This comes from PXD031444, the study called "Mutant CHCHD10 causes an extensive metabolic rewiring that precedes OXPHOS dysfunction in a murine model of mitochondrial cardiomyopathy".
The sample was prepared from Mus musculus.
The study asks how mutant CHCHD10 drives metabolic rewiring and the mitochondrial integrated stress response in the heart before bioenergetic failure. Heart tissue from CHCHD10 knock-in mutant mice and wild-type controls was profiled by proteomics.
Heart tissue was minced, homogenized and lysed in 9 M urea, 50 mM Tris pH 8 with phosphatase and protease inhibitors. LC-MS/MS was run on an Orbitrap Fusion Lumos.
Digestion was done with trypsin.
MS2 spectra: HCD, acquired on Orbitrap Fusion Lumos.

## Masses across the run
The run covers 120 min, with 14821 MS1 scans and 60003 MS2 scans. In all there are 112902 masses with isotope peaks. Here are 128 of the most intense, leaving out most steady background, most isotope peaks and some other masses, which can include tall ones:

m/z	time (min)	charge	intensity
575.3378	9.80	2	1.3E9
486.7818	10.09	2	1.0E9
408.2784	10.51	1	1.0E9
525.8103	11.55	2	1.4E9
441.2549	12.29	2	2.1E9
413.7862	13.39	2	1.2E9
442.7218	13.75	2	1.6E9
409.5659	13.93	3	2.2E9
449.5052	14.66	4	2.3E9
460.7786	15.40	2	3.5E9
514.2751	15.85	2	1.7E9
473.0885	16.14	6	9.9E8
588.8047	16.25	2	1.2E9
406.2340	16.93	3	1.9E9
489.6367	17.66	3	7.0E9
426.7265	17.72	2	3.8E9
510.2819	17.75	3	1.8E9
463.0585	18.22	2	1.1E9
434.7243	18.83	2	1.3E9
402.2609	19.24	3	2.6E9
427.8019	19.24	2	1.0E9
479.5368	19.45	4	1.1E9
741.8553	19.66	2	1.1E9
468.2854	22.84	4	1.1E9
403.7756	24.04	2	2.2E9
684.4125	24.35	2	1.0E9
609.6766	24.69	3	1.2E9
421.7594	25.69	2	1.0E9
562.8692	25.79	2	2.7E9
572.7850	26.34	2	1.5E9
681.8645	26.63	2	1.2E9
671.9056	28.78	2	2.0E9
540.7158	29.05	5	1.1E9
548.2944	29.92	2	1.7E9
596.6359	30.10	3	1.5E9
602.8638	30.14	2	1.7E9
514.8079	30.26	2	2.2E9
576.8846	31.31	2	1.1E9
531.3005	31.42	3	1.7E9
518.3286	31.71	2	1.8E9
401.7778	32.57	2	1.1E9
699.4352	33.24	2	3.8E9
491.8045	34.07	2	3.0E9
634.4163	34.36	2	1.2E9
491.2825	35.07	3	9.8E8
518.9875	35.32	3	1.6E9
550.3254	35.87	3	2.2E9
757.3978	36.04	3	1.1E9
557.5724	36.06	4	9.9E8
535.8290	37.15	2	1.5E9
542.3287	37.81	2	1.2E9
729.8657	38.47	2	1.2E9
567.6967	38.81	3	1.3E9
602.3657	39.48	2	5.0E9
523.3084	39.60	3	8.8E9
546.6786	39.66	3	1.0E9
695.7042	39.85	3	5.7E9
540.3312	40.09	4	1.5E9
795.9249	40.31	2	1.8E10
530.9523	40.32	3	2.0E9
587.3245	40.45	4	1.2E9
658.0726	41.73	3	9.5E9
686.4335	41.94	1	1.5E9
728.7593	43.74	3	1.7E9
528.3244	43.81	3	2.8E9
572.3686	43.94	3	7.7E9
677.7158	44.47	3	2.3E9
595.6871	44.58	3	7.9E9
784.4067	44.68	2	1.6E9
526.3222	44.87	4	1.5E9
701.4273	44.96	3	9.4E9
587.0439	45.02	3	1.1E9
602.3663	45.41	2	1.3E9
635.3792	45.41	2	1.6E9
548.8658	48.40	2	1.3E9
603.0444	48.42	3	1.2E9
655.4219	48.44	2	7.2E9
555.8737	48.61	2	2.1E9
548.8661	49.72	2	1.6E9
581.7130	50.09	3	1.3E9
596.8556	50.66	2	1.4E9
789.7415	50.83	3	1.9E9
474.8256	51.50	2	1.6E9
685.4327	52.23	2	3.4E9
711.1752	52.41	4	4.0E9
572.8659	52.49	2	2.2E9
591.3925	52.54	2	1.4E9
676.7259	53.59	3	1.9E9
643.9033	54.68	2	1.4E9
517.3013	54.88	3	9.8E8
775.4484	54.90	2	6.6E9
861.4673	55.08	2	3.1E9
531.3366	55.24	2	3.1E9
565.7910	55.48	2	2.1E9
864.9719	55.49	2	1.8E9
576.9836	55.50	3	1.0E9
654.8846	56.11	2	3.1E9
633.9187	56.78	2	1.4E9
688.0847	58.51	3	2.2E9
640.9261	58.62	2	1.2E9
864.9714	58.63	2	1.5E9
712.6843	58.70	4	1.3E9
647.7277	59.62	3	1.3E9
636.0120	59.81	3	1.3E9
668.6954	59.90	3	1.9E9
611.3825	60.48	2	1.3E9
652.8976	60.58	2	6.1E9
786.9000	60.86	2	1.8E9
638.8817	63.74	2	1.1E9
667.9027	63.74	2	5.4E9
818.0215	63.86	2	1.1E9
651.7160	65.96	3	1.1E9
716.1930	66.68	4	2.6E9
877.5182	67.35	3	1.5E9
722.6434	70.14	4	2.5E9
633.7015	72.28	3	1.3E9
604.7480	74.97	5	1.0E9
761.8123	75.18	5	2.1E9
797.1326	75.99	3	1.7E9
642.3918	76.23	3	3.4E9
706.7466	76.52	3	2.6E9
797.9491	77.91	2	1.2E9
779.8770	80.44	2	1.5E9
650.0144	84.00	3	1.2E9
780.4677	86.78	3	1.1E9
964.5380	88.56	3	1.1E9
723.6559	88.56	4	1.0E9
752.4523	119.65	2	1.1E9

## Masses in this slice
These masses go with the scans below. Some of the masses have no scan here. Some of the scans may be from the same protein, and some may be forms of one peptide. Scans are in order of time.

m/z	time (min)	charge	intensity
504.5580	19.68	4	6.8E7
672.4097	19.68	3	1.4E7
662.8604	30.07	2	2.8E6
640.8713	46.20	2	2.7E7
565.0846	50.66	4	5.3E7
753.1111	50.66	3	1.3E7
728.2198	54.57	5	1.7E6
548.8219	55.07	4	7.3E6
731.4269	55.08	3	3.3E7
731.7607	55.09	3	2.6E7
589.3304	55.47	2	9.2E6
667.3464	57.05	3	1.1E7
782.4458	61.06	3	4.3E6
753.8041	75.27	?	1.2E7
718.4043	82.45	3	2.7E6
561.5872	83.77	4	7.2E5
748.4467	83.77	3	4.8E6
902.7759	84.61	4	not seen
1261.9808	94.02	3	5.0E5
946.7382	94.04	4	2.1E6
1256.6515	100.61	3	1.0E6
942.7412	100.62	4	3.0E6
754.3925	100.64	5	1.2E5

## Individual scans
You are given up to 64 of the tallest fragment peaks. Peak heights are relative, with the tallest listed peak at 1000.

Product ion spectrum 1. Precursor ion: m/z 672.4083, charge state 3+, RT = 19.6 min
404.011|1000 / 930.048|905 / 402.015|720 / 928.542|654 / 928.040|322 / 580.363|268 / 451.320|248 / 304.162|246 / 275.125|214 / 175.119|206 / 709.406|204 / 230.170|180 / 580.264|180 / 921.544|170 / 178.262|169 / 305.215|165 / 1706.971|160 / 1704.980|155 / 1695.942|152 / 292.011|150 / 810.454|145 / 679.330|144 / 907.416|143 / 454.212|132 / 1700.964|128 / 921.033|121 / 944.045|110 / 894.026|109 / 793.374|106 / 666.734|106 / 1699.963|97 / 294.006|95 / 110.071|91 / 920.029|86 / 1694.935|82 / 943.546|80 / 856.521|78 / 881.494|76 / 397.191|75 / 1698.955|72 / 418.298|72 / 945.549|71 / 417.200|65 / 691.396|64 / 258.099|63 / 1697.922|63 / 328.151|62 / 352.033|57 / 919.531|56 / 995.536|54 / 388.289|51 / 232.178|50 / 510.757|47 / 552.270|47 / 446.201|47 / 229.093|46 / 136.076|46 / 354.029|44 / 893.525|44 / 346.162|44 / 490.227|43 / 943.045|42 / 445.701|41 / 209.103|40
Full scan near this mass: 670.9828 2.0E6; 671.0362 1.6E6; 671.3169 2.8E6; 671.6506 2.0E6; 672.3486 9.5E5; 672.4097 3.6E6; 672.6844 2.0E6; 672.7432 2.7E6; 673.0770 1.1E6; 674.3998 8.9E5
Possible peptides:
  (tmtpro)-IK(tmtpro)ENK(tmtpro)GEER, 0.90
Source protein: Hexokinase-2 (Hk2, O08528)
Matched peaks: 175.119: y1; 304.162: y2; 305.215: intact tag; 418.298: b1; 490.227: y4; 666.734: parent-NH3+++; 856.521: b7++

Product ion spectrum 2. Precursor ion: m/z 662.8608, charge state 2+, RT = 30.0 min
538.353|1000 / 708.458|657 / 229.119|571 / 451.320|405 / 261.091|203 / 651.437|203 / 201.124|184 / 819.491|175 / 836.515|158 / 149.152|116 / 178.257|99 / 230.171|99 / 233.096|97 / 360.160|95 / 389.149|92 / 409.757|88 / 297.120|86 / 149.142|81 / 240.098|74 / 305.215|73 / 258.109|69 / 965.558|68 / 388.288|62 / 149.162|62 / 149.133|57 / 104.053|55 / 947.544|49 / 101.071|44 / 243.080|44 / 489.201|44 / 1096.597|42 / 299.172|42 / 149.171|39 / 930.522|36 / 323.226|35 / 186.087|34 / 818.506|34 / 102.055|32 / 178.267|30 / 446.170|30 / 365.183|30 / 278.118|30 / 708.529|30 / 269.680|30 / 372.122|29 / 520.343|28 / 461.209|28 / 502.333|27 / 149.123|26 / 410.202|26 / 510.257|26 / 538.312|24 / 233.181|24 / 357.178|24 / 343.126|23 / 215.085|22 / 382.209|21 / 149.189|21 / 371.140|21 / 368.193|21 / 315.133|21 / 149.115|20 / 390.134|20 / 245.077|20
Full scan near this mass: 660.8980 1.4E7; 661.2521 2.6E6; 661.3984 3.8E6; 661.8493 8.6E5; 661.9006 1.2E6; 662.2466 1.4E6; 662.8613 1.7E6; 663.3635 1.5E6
Possible peptides:
  VEMEQGLSK(tmtpro), 0.99
Source protein: Hexokinase-2 (Hk2, O08528)
Matched peaks: 101.071: imm Q; 102.055: imm E; 104.053: imm M; 186.087: int QG; 201.124: a2; 229.119: b2; 233.096: int EM-CO; 240.098: int EQ-H2O; 243.080: int EM-H2O; 258.109: int EQ; 261.091: int EM; 297.120: int EQG-H2O; 299.172: int QGL; 305.215: intact tag; 315.133: int EQG; 360.160: b3; 371.140: int MEQ-H2O; 372.122: int EME-H2O; 389.149: int MEQ; 390.134: int EME; 409.757: y5-H2O++; 446.170: int MEQG; 451.320: y1; 461.209: a4; 489.201: b4; 520.343: y2-H2O; 538.353: y2; 651.437: y3; 708.458: y4; 818.506: y5-H2O; 819.491: y5-NH3; 836.515: y5; 947.544: y6-H2O; 965.558: y6; 1096.597: y7

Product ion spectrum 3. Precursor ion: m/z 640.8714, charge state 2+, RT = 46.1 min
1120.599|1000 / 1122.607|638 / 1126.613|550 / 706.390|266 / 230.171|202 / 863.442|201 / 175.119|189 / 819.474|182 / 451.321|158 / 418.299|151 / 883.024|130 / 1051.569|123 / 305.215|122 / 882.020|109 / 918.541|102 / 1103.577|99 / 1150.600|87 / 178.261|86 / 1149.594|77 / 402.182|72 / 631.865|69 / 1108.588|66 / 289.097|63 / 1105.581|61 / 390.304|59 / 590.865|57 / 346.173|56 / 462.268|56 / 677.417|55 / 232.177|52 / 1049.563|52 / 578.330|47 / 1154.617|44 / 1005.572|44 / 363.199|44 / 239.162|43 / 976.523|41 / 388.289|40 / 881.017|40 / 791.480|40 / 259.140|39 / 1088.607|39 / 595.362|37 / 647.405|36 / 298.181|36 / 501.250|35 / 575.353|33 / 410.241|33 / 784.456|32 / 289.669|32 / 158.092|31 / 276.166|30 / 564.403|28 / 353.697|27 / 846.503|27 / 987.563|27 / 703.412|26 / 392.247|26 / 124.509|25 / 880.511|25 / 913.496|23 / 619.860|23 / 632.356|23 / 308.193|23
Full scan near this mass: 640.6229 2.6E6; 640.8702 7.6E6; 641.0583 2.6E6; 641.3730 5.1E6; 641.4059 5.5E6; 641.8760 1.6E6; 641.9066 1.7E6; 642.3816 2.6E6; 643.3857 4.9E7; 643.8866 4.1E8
Possible peptides:
  (tmtpro)-IC(cam)QIVSTR, 0.99
Source protein: Hexokinase-2 (Hk2, O08528)
Matched peaks: 158.092: y1-NH3; 175.119: y1; 259.140: y2-NH3; 276.166: y2; 305.215: intact tag; 346.173: y3-NH3; 363.199: y3; 390.304: a1; 402.182: int C(cam)QI; 418.299: b1; 462.268: y4; 501.250: int C(cam)QIV; 575.353: y5; 578.330: b2; 631.865: parent-H2O++; 632.356: parent-NH3++; 703.412: y6; 706.390: b3; 791.480: a4; 819.474: b4; 863.442: y7; 918.541: b5; 987.563: b6-H2O; 1005.572: b6; 1088.607: b7-H2O

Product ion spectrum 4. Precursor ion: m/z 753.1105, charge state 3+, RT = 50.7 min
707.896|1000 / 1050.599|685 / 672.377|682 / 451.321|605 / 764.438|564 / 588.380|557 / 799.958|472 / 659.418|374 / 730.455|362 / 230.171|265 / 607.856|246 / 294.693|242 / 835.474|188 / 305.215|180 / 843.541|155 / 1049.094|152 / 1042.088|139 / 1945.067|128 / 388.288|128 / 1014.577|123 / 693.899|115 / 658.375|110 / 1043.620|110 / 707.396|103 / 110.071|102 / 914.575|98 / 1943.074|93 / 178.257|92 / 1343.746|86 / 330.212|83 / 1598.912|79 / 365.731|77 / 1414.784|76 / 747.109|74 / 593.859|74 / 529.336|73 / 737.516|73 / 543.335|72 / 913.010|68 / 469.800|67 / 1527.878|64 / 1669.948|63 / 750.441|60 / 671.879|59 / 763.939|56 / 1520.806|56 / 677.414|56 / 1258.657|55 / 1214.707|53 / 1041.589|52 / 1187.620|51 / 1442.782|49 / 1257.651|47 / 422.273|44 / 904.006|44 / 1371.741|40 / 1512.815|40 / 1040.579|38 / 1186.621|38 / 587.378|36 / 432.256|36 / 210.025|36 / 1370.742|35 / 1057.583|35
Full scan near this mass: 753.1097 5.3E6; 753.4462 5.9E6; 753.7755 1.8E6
Possible peptides:
  (tmtpro)-K(tmtpro)SNFEEALAAHK(tmtpro), 0.99
Source protein: Protein disulfide-isomerase (P4hb, P09103)
Matched peaks: 110.071: imm H; 294.693: y2++; 305.215: intact tag; 330.212: y3++; 365.731: y4++; 422.273: y5++; 451.321: y1; 469.800: b3++; 543.335: b4++; 588.380: y2; 607.856: b5++; 659.418: y3; 672.377: b6++; 707.896: b7++; 730.455: y4; 737.516: b1; 747.109: parent-H2O+++; 764.438: b8++; 799.958: b9++; 835.474: b10++; 843.541: y5; 904.006: b11++; 914.575: y6; 1043.620: y7; 1214.707: b5; 1343.746: b6; 1414.784: b7; 1520.806: y11; 1527.878: b8; 1598.912: b9; 1669.948: b10

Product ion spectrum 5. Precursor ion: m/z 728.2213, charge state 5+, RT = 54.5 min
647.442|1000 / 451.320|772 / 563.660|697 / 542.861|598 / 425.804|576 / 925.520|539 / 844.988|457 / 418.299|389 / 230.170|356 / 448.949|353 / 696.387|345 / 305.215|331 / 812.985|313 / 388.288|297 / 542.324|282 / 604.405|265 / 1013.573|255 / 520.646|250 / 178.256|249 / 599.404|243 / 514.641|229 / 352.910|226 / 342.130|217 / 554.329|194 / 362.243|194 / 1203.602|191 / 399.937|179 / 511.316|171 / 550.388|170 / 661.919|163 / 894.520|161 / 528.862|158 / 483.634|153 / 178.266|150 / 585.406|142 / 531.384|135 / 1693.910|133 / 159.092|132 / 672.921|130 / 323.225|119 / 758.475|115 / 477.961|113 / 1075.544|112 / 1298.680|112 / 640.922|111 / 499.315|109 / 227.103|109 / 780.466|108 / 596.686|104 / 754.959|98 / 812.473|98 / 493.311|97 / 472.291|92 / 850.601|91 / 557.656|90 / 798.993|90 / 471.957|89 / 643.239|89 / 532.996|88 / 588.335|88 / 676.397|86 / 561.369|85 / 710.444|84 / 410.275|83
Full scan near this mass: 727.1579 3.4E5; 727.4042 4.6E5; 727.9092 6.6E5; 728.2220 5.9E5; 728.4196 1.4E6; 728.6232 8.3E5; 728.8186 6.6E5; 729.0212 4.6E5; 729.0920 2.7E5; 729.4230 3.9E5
Possible peptides:
  (tmtpro)-IK(tmtpro)PHLM(ox)SQEVPEDWDK(tmtpro)QPVK(tmtpro), 0.99
Source protein: Protein disulfide-isomerase (P4hb, P09103)
Matched peaks: 159.092: imm W; 227.103: int PE; 305.215: intact tag; 342.130: int PED; 362.243: b4+++; 399.937: b5+++; 418.299: b1; 425.804: b2++; 448.949: b6+++; 451.320: y1; 477.961: b7+++; 520.646: b8+++; 542.861: b4++; 550.388: y2; 561.369: int K(tmtpro)Q; 563.660: b9+++; 596.686: b10+++; 599.404: b5++; 604.405: y5++; 643.239: int PEDWD; 647.442: y3; 661.919: y6++; 672.921: b6++; 676.397: int DK(tmtpro)Q; 754.959: y7++; 758.475: y4-NH3; 780.466: b8++; 812.473: y8++; 844.988: b9++; 850.601: b2; 894.520: b10++; 925.520: y10++; 1075.544: int PEDWDK(tmtpro)

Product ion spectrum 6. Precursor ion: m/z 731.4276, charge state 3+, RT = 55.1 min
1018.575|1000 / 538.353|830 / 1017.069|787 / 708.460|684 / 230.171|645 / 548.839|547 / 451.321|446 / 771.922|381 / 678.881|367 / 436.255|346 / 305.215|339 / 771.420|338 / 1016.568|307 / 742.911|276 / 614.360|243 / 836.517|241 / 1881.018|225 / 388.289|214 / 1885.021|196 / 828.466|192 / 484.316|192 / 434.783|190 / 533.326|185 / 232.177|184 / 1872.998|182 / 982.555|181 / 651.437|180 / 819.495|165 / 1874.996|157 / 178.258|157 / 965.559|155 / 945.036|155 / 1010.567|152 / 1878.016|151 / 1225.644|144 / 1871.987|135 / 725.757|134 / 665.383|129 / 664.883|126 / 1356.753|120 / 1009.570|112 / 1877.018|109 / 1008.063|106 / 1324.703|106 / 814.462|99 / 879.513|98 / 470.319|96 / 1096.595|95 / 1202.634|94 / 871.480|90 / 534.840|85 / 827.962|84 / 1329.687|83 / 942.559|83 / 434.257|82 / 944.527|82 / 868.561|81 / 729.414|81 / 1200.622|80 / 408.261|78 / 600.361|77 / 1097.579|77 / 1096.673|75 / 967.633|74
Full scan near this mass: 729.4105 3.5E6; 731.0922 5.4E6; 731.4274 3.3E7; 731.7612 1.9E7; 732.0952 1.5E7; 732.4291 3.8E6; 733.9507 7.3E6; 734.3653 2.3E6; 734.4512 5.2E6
Compared with scan 2, this peptide measures about 867.55 Da heavier. The peaks in common include scan 2's y1, y2, y3, y4, y5, y6 and y7. Shifted by that mass: scan 2's b2 to 1096.673 (b4 here), b4 to 1356.753 (b6 here).
Possible peptides:
  (tmtpro)-MK(tmtpro)VEMEQGLSK(tmtpro), 0.99
Source protein: Hexokinase-2 (Hk2, O08528)
Matched peaks: 305.215: intact tag; 408.261: a1; 434.783: b2++; 436.255: b1; 451.321: y1; 484.316: b3++; 538.353: y2; 548.839: b4++; 614.360: b5++; 651.437: y3; 678.881: b6++; 708.460: y4; 725.757: parent-NH3+++; 742.911: b7++; 771.420: b8++; 771.922: b8++ isotope; 819.495: y5-NH3; 827.962: b9++; 836.517: y5; 868.561: b2; 871.480: b10++; 965.559: y6; 967.633: b3; 1096.595: y7; 1096.673: b4; 1225.644: y8; 1324.703: y9; 1356.753: b6

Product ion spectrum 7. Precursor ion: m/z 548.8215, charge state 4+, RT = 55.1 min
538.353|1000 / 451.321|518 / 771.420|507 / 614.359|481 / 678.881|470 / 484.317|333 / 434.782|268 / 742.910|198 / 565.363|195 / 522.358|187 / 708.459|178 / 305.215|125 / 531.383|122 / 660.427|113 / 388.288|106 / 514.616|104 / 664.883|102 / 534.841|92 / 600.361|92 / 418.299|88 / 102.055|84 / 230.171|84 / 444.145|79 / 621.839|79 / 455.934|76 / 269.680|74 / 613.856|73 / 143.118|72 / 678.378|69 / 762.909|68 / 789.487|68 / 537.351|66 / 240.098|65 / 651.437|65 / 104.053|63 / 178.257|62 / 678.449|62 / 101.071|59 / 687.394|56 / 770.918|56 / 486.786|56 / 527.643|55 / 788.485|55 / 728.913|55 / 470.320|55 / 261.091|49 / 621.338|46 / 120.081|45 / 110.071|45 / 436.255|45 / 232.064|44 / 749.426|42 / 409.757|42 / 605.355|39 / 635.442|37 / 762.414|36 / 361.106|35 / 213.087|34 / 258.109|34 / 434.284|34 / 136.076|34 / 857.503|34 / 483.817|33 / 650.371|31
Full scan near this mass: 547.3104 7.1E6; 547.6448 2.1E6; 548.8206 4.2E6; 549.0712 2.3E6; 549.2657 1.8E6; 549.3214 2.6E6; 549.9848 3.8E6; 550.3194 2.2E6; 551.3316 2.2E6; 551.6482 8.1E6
Same neutral mass as scan 6, at another charge and at about the same time. The peaks in common include scan 6's b5++, b6++, b7++, b8++, y1, y2, y3 and y4.
Possible peptides:
  (tmtpro)-MK(tmtpro)VEMEQGLSK(tmtpro), 0.99
Source protein: Hexokinase-2 (Hk2, O08528)
Matched peaks: 101.071: imm Q; 102.055: imm E; 104.053: imm M; 240.098: int EQ-H2O; 258.109: int EQ; 261.091: int EM; 269.680: y2++; 305.215: intact tag; 409.757: y5-H2O++; 434.782: b2++; 436.255: b1; 451.321: y1; 484.317: b3++; 538.353: y2; 605.355: b5-H2O++; 614.359: b5++; 651.437: y3; 678.881: b6++; 708.459: y4; 742.910: b7++; 762.414: b8-H2O++; 762.909: b8-NH3++; 771.420: b8++

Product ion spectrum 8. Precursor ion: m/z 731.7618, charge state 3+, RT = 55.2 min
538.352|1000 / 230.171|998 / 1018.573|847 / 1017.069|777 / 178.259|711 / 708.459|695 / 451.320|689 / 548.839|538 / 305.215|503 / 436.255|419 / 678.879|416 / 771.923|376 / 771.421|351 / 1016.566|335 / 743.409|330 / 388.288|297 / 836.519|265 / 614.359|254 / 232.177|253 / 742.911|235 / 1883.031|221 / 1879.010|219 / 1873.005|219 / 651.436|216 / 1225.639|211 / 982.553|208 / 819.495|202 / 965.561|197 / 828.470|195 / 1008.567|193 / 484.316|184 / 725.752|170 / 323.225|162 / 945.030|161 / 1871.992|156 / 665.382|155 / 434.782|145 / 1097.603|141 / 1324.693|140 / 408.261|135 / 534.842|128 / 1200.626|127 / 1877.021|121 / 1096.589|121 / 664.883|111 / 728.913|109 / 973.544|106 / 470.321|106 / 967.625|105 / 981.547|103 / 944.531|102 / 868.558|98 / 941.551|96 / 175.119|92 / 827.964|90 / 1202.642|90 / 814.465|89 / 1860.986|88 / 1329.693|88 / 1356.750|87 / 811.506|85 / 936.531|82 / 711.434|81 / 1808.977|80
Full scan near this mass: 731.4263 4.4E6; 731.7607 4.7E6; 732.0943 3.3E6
Possible peptides:
  (tmtpro)-MK(tmtpro)VEMEQGLSK(tmtpro) selected as M+1, 0.99
Source protein: Hexokinase-2 (Hk2, O08528)
Matched peaks: 305.215: intact tag; 408.261: a1; 434.782: b2++; 436.255: b1; 451.320: y1; 484.316: b3++; 538.352: y2; 548.839: b4++; 614.359: b5++; 651.436: y3; 678.879: b6++; 708.459: y4; 725.752: parent-NH3+++; 742.911: b7++; 743.409: b7++ isotope; 771.421: b8++; 771.923: b8++ isotope; 819.495: y5-NH3; 827.964: b9++; 828.470: b9++ isotope; 836.519: y5; 868.558: b2; 965.561: y6; 967.625: b3; 1096.589: y7; 1225.639: y8; 1356.750: b6

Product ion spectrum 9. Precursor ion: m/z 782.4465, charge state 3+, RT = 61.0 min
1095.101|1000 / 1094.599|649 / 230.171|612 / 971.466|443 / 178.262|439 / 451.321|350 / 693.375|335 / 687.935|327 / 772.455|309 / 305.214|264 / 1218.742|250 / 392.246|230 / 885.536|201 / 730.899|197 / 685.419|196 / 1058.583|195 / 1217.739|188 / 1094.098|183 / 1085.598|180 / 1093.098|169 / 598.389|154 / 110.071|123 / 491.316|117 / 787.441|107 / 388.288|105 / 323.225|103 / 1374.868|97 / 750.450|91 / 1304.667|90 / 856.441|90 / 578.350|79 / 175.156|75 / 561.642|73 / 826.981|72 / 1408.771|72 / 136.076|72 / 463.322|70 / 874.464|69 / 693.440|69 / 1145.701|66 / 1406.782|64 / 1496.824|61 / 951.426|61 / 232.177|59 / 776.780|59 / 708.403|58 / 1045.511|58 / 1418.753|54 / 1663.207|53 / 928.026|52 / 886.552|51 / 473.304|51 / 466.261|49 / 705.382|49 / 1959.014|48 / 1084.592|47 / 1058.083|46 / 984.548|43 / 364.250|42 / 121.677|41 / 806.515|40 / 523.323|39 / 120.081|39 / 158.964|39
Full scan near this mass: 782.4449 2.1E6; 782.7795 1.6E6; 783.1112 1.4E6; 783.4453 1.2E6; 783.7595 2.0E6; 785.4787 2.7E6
Possible peptides:
  (tmtpro)-SVSDYDGK(tmtpro)LSSFK(tmtpro), 0.99
Source protein: Protein disulfide-isomerase (P4hb, P09103)
Matched peaks: 120.081: imm F; 136.076: imm Y; 305.214: intact tag; 364.250: a1; 392.246: b1; 451.321: y1; 463.322: a2; 473.304: b2-H2O; 491.316: b2; 578.350: b3; 598.389: y2; 685.419: y3; 687.935: y7++; 693.375: b4; 730.899: b8++; 772.455: y4; 787.441: b9++; 826.981: y9++; 856.441: b5; 885.536: y5; 971.466: b6; 1374.868: y7

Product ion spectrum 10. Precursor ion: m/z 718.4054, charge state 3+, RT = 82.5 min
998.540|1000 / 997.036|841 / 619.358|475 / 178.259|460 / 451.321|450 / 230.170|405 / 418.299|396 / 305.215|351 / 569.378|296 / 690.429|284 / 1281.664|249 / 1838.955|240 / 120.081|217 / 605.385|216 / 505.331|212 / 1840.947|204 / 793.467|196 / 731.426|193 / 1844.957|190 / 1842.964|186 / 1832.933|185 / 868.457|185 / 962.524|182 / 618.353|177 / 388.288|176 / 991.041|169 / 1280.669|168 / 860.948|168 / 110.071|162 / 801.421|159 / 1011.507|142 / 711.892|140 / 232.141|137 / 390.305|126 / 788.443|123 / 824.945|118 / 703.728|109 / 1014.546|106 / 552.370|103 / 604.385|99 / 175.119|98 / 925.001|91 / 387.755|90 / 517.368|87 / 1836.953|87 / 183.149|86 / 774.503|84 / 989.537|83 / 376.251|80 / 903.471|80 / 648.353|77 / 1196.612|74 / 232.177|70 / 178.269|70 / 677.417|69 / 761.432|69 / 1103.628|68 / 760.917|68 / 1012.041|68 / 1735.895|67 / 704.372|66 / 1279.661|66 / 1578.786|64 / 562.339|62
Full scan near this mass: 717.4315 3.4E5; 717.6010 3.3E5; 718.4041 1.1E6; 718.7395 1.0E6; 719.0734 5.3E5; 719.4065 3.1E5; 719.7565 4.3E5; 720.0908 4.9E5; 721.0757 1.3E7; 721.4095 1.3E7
Possible peptides:
  (tmtpro)-LSPELLTTGSFETK(tmtpro) plus a sodium ion in place of a proton (+21.982 Da), site not determined, 0.40
Source protein: Hexokinase-2 (Hk2, O08528), if the peptide is right
Matched peaks: 120.081: imm F; 305.215: intact tag; 390.305: a1; 418.299: b1; 451.321: y1; 505.331: b2; 552.370: y2; 711.892: y10++; 731.426: b4; 824.945: y12++; 868.457: y13++; 1196.612: y8; 1735.895: y13

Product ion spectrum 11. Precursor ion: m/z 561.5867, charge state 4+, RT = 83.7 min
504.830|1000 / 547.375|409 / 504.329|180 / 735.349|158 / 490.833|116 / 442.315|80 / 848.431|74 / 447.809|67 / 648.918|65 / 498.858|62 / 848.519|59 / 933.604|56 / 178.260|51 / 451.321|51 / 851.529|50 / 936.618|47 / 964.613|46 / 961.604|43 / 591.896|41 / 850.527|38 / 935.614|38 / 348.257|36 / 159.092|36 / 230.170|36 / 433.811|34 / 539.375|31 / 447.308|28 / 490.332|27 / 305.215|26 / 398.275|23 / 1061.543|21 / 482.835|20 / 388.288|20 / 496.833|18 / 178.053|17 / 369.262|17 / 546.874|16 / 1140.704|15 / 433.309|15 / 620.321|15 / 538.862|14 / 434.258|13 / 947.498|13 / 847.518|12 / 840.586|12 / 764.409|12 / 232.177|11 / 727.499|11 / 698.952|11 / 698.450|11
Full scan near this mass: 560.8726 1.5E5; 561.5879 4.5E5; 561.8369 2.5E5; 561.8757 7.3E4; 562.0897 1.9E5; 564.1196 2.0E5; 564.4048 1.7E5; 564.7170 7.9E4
Possible peptides:
  (tmtpro)-EADDIVNWLK(tmtpro)K(tmtpro), 0.99
Source protein: Protein disulfide-isomerase (P4hb, P09103)
Matched peaks: 159.092: imm W; 305.215: intact tag; 433.309: y1-H2O; 434.258: b1; 442.315: y2++; 451.321: y1; 498.858: y3++; 591.896: y4++; 620.321: b3; 648.918: y5++; 698.450: y6++; 698.952: y6++ isotope; 735.349: b4; 848.431: b5; 947.498: b6; 1061.543: b7

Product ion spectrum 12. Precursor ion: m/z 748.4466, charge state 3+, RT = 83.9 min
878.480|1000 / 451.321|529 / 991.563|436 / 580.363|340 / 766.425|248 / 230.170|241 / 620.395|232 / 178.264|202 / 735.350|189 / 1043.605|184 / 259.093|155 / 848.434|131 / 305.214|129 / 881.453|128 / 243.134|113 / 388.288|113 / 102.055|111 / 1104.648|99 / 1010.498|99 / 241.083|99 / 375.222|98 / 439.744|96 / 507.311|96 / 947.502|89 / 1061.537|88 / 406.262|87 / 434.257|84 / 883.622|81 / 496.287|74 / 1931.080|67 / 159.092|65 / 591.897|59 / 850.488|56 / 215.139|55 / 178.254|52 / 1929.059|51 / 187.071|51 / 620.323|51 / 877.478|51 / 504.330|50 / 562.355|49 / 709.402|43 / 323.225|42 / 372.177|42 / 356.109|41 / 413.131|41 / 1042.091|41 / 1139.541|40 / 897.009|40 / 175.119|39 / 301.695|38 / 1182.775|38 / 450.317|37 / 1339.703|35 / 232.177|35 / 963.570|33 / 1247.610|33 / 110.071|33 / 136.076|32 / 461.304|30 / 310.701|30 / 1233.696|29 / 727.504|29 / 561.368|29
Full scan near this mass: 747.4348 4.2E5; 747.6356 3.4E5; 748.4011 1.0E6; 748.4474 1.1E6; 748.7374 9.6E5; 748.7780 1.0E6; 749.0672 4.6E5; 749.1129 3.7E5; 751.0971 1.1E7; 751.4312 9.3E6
The same neutral mass as scan 11, in a different charge state and at about the same time. Shared peaks include scan 11's b1, b3, b4, b5, b6, b7, y1 and y4++.
Possible peptides:
  (tmtpro)-EADDIVNWLK(tmtpro)K(tmtpro), 0.99
Source protein: Protein disulfide-isomerase (P4hb, P09103)
Matched peaks: 102.055: imm E; 159.092: imm W; 305.214: intact tag; 406.262: a1; 434.257: b1; 451.321: y1; 591.897: y4++; 620.323: b3; 735.350: b4; 848.434: b5; 883.622: y2; 897.009: b10++; 947.502: b6; 1061.537: b7
Likely co-fragmented peptide: (tmtpro)-TTLEELLEEDGEEK(tmtpro), charge 3, m/z 748.40; its peaks: 507.311: b2; 580.363: y2; 620.395: b3; 709.402: y3; 766.425: y4; 878.480: b5; 881.453: y5; 991.563: b6; 1010.498: y6; 1104.648: b7; 1139.541: y7; 1233.696: b8

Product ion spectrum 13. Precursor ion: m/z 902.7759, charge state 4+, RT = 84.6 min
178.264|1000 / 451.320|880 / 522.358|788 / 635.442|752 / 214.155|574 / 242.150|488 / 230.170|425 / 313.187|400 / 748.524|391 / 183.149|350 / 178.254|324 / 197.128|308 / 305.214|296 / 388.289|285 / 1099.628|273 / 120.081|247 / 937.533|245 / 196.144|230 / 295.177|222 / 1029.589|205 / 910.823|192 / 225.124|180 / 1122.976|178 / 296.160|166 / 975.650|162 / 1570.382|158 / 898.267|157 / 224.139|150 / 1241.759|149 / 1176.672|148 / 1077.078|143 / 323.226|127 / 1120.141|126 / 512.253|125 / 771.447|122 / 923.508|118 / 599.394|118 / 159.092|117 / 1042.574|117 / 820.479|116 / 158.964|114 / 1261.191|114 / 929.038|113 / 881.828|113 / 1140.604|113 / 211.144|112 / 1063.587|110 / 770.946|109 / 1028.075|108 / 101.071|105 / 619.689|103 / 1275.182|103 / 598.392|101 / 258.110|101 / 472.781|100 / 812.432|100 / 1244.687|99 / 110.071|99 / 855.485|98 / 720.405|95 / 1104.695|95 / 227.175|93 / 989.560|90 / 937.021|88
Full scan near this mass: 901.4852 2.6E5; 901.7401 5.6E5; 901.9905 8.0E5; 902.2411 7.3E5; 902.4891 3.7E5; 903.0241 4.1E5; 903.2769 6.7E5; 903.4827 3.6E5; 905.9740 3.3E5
Possible peptides:
  QLAPIWDK(tmtpro)LGETYK(tmtpro)DHENIIIAK(tmtpro), 0.99
Source protein: Protein disulfide-isomerase (P4hb, P09103)
Matched peaks: 101.071: a1; 110.071: imm H; 159.092: imm W; 183.149: int PI-CO; 211.144: int PI; 214.155: a2; 224.139: b2-H2O; 225.124: b2-NH3; 227.175: int II; 242.150: b2; 295.177: b3-H2O; 296.160: b3-NH3; 305.214: intact tag; 313.187: b3; 451.320: y1; 512.253: int PIWD; 522.358: y2; 635.442: y3; 748.524: y4; 898.267: parent-H2O++++; 975.650: y6; 1029.589: b21+++; 1104.695: y7; 1120.141: y14++; 1122.976: y21+++; 1176.672: y15++; 1241.759: y8; 1570.382: b22-H2O++

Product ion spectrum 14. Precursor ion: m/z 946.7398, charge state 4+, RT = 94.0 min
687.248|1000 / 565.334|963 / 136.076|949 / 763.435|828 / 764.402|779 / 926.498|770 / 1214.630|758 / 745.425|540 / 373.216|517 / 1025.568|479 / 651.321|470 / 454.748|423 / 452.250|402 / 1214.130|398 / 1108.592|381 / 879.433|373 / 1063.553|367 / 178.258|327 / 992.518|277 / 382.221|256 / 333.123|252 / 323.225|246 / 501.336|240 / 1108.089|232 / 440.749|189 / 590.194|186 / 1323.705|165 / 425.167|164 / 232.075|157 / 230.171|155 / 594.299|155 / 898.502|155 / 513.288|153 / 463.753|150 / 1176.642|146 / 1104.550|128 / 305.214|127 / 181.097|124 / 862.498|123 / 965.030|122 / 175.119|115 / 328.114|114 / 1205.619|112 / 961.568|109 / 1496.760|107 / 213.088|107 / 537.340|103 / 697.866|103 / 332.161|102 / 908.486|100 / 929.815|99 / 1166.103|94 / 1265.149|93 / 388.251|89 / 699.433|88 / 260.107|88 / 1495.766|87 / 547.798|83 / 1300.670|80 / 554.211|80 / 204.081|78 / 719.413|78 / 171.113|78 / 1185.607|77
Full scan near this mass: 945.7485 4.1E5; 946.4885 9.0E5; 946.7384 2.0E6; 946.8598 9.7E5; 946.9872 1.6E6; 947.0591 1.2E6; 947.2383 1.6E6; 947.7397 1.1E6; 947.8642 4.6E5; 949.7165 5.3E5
Possible peptides:
  (tmtpro)-M(ox)LPTYVC(cam)ATPDGTEK(tmtpro)GDFLALDLGGTNFR, 0.99
Source protein: Hexokinase-2 (Hk2, O08528)
Matched peaks: 136.076: imm Y; 171.113: int LG; 175.119: y1; 204.081: int C(cam)A-CO; 213.088: int PD; 232.075: int C(cam)A; 260.107: int VC(cam); 305.214: intact tag; 333.123: int C(cam)AT; 452.250: b1; 501.336: b2-CH4SO; 537.340: a2; 565.334: b2; 594.299: y5; 651.321: y6; 699.433: b4-CH4SO; 745.425: b4-H2O; 763.435: b4; 764.402: y7; 862.498: b5-CH4SO; 879.433: y8; 898.502: a5; 908.486: b5-H2O; 926.498: b5; 961.568: b6-CH4SO; 992.518: y9; 1025.568: b6; 1063.553: y10; 1108.089: y18++; 1108.592: y18++ isotope; 1176.642: y11; 1185.607: b7; 1205.619: y20-NH3++; 1214.130: y20++; 1214.630: y20++ isotope; 1323.705: y12; 1495.766: y14; 1496.760: y14 isotope

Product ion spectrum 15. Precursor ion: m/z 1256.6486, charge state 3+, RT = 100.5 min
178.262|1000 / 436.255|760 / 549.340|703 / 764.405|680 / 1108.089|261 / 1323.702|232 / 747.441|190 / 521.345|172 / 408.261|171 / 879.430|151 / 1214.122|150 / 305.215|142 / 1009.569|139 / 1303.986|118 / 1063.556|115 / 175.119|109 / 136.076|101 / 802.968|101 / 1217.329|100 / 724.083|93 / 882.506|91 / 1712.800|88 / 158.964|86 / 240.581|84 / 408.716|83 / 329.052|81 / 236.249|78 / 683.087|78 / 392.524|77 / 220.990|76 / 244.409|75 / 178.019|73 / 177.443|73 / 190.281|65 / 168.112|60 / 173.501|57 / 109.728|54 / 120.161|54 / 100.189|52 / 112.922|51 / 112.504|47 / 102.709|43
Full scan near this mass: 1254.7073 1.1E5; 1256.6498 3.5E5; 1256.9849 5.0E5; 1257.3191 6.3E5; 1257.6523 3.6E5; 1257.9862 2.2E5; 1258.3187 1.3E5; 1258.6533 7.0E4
Relative to scan 14, this peptide measures about 16.01 Da lighter. The peaks in common include scan 14's y1, y7, y8, y10, y12, y18++ and y20++. Moved by the same mass: scan 14's b1 to 436.255, b2 to 549.340, b4 to 747.441, b6 to 1009.569.
Possible peptides:
  (tmtpro)-MLPTYVC(cam)ATPDGTEK(tmtpro)GDFLALDLGGTNFR, 0.90
Source protein: Hexokinase-2 (Hk2, O08528)
Matched peaks: 136.076: imm Y; 175.119: y1; 305.215: intact tag; 408.261: a1; 436.255: b1; 521.345: a2; 549.340: b2; 747.441: b4; 764.405: y7; 879.430: y8; 1009.569: b6; 1063.556: y10; 1108.089: y18++; 1214.122: y20++; 1323.702: y12

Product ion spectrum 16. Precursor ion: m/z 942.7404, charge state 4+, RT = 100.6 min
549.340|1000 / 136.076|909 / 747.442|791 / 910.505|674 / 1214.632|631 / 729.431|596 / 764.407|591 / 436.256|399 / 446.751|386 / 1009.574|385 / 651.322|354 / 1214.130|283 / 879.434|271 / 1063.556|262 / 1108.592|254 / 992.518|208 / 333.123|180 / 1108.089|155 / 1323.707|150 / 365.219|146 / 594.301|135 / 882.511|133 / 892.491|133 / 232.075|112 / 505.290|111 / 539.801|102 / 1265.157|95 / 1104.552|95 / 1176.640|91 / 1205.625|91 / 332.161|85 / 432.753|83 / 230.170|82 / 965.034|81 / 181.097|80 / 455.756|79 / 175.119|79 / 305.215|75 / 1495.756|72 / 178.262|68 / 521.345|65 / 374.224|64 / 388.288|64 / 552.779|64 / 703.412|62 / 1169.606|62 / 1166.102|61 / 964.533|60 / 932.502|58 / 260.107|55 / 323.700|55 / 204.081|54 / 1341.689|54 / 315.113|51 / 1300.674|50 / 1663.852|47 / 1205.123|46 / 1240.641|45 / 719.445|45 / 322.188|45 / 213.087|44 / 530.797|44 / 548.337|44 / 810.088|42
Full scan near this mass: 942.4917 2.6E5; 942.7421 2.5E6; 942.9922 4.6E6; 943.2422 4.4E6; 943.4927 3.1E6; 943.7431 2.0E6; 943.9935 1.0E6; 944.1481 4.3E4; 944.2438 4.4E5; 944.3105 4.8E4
Same neutral mass as scan 15, at another charge and at about the same time. The peaks in common include scan 15's b6, y1, y7, y8, y10, y12, y18++ and y20++.
Possible peptides:
  (tmtpro)-MLPTYVC(cam)ATPDGTEK(tmtpro)GDFLALDLGGTNFR, 0.99
Source protein: Hexokinase-2 (Hk2, O08528)
Matched peaks: 136.076: imm Y; 175.119: y1; 204.081: int C(cam)A-CO; 213.087: int PD; 232.075: int C(cam)A; 260.107: int VC(cam); 305.215: intact tag; 315.113: int C(cam)AT-H2O; 322.188: y2; 333.123: int C(cam)AT; 436.256: b1; 521.345: a2; 549.340: b2; 594.301: y5; 651.322: y6; 719.445: a4; 729.431: b4-H2O; 747.442: b4; 764.407: y7; 879.434: y8; 882.511: a5; 892.491: b5-H2O; 910.505: b5; 932.502: int PDGTEK(tmtpro); 964.533: y15++; 965.034: y15++ isotope; 992.518: y9; 1009.574: b6; 1063.556: y10; 1108.089: y18++; 1108.592: y18++ isotope; 1169.606: b7; 1176.640: y11; 1205.123: y20-H2O++; 1205.625: y20-NH3++; 1214.130: y20++; 1214.632: y20++ isotope; 1240.641: b8; 1323.707: y12; 1341.689: b9; 1495.756: y14

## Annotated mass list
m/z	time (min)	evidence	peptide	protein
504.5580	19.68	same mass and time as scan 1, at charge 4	(tmtpro)-IK(tmtpro)ENK(tmtpro)GEER	Hk2
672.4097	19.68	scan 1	(tmtpro)-IK(tmtpro)ENK(tmtpro)GEER	Hk2
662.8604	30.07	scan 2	VEMEQGLSK(tmtpro)	Hk2
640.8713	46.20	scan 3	(tmtpro)-IC(cam)QIVSTR	Hk2
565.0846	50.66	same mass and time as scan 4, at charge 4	(tmtpro)-K(tmtpro)SNFEEALAAHK(tmtpro)	P4hb
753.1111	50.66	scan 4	(tmtpro)-K(tmtpro)SNFEEALAAHK(tmtpro)	P4hb
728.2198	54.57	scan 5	(tmtpro)-IK(tmtpro)PHLM(ox)SQEVPEDWDK(tmtpro)QPVK(tmtpro)	P4hb
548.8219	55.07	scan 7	(tmtpro)-MK(tmtpro)VEMEQGLSK(tmtpro)	Hk2
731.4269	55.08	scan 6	(tmtpro)-MK(tmtpro)VEMEQGLSK(tmtpro)	Hk2
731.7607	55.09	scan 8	(tmtpro)-MK(tmtpro)VEMEQGLSK(tmtpro) selected as M+1	Hk2
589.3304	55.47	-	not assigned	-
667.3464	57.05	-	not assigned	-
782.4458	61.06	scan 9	(tmtpro)-SVSDYDGK(tmtpro)LSSFK(tmtpro)	P4hb
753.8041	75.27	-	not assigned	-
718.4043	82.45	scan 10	(tmtpro)-LSPELLTTGSFETK(tmtpro), carrying a sodium ion in place of a proton (+21.982 Da) at an undetermined site (only a guess)	Hk2, if the peptide is right
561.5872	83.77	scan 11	(tmtpro)-EADDIVNWLK(tmtpro)K(tmtpro)	P4hb
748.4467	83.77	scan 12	(tmtpro)-EADDIVNWLK(tmtpro)K(tmtpro)	P4hb
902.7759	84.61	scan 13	QLAPIWDK(tmtpro)LGETYK(tmtpro)DHENIIIAK(tmtpro)	P4hb
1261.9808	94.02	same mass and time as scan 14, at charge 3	(tmtpro)-M(ox)LPTYVC(cam)ATPDGTEK(tmtpro)GDFLALDLGGTNFR	Hk2
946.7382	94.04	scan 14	(tmtpro)-M(ox)LPTYVC(cam)ATPDGTEK(tmtpro)GDFLALDLGGTNFR	Hk2
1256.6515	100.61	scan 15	(tmtpro)-MLPTYVC(cam)ATPDGTEK(tmtpro)GDFLALDLGGTNFR	Hk2
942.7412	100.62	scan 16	(tmtpro)-MLPTYVC(cam)ATPDGTEK(tmtpro)GDFLALDLGGTNFR	Hk2
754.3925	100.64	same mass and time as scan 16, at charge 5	(tmtpro)-MLPTYVC(cam)ATPDGTEK(tmtpro)GDFLALDLGGTNFR	Hk2

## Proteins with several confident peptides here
- Scans 1, 2, 3, 6, 7, 8, 14, 15 and 16: 5 peptides of Hexokinase-2 (Hk2, O08528). These scans cover residues 374-381, 397-405, 491-501 and 511-539 of its 917 residues. Scan 10 may belong here too.
- Scans 4, 5, 9, 11, 12 and 13: 5 peptides of Protein disulfide-isomerase (P4hb, P09103). These scans cover residues 33-44, 123-133, 266-278, 353-372 and 404-426 of its 509 residues.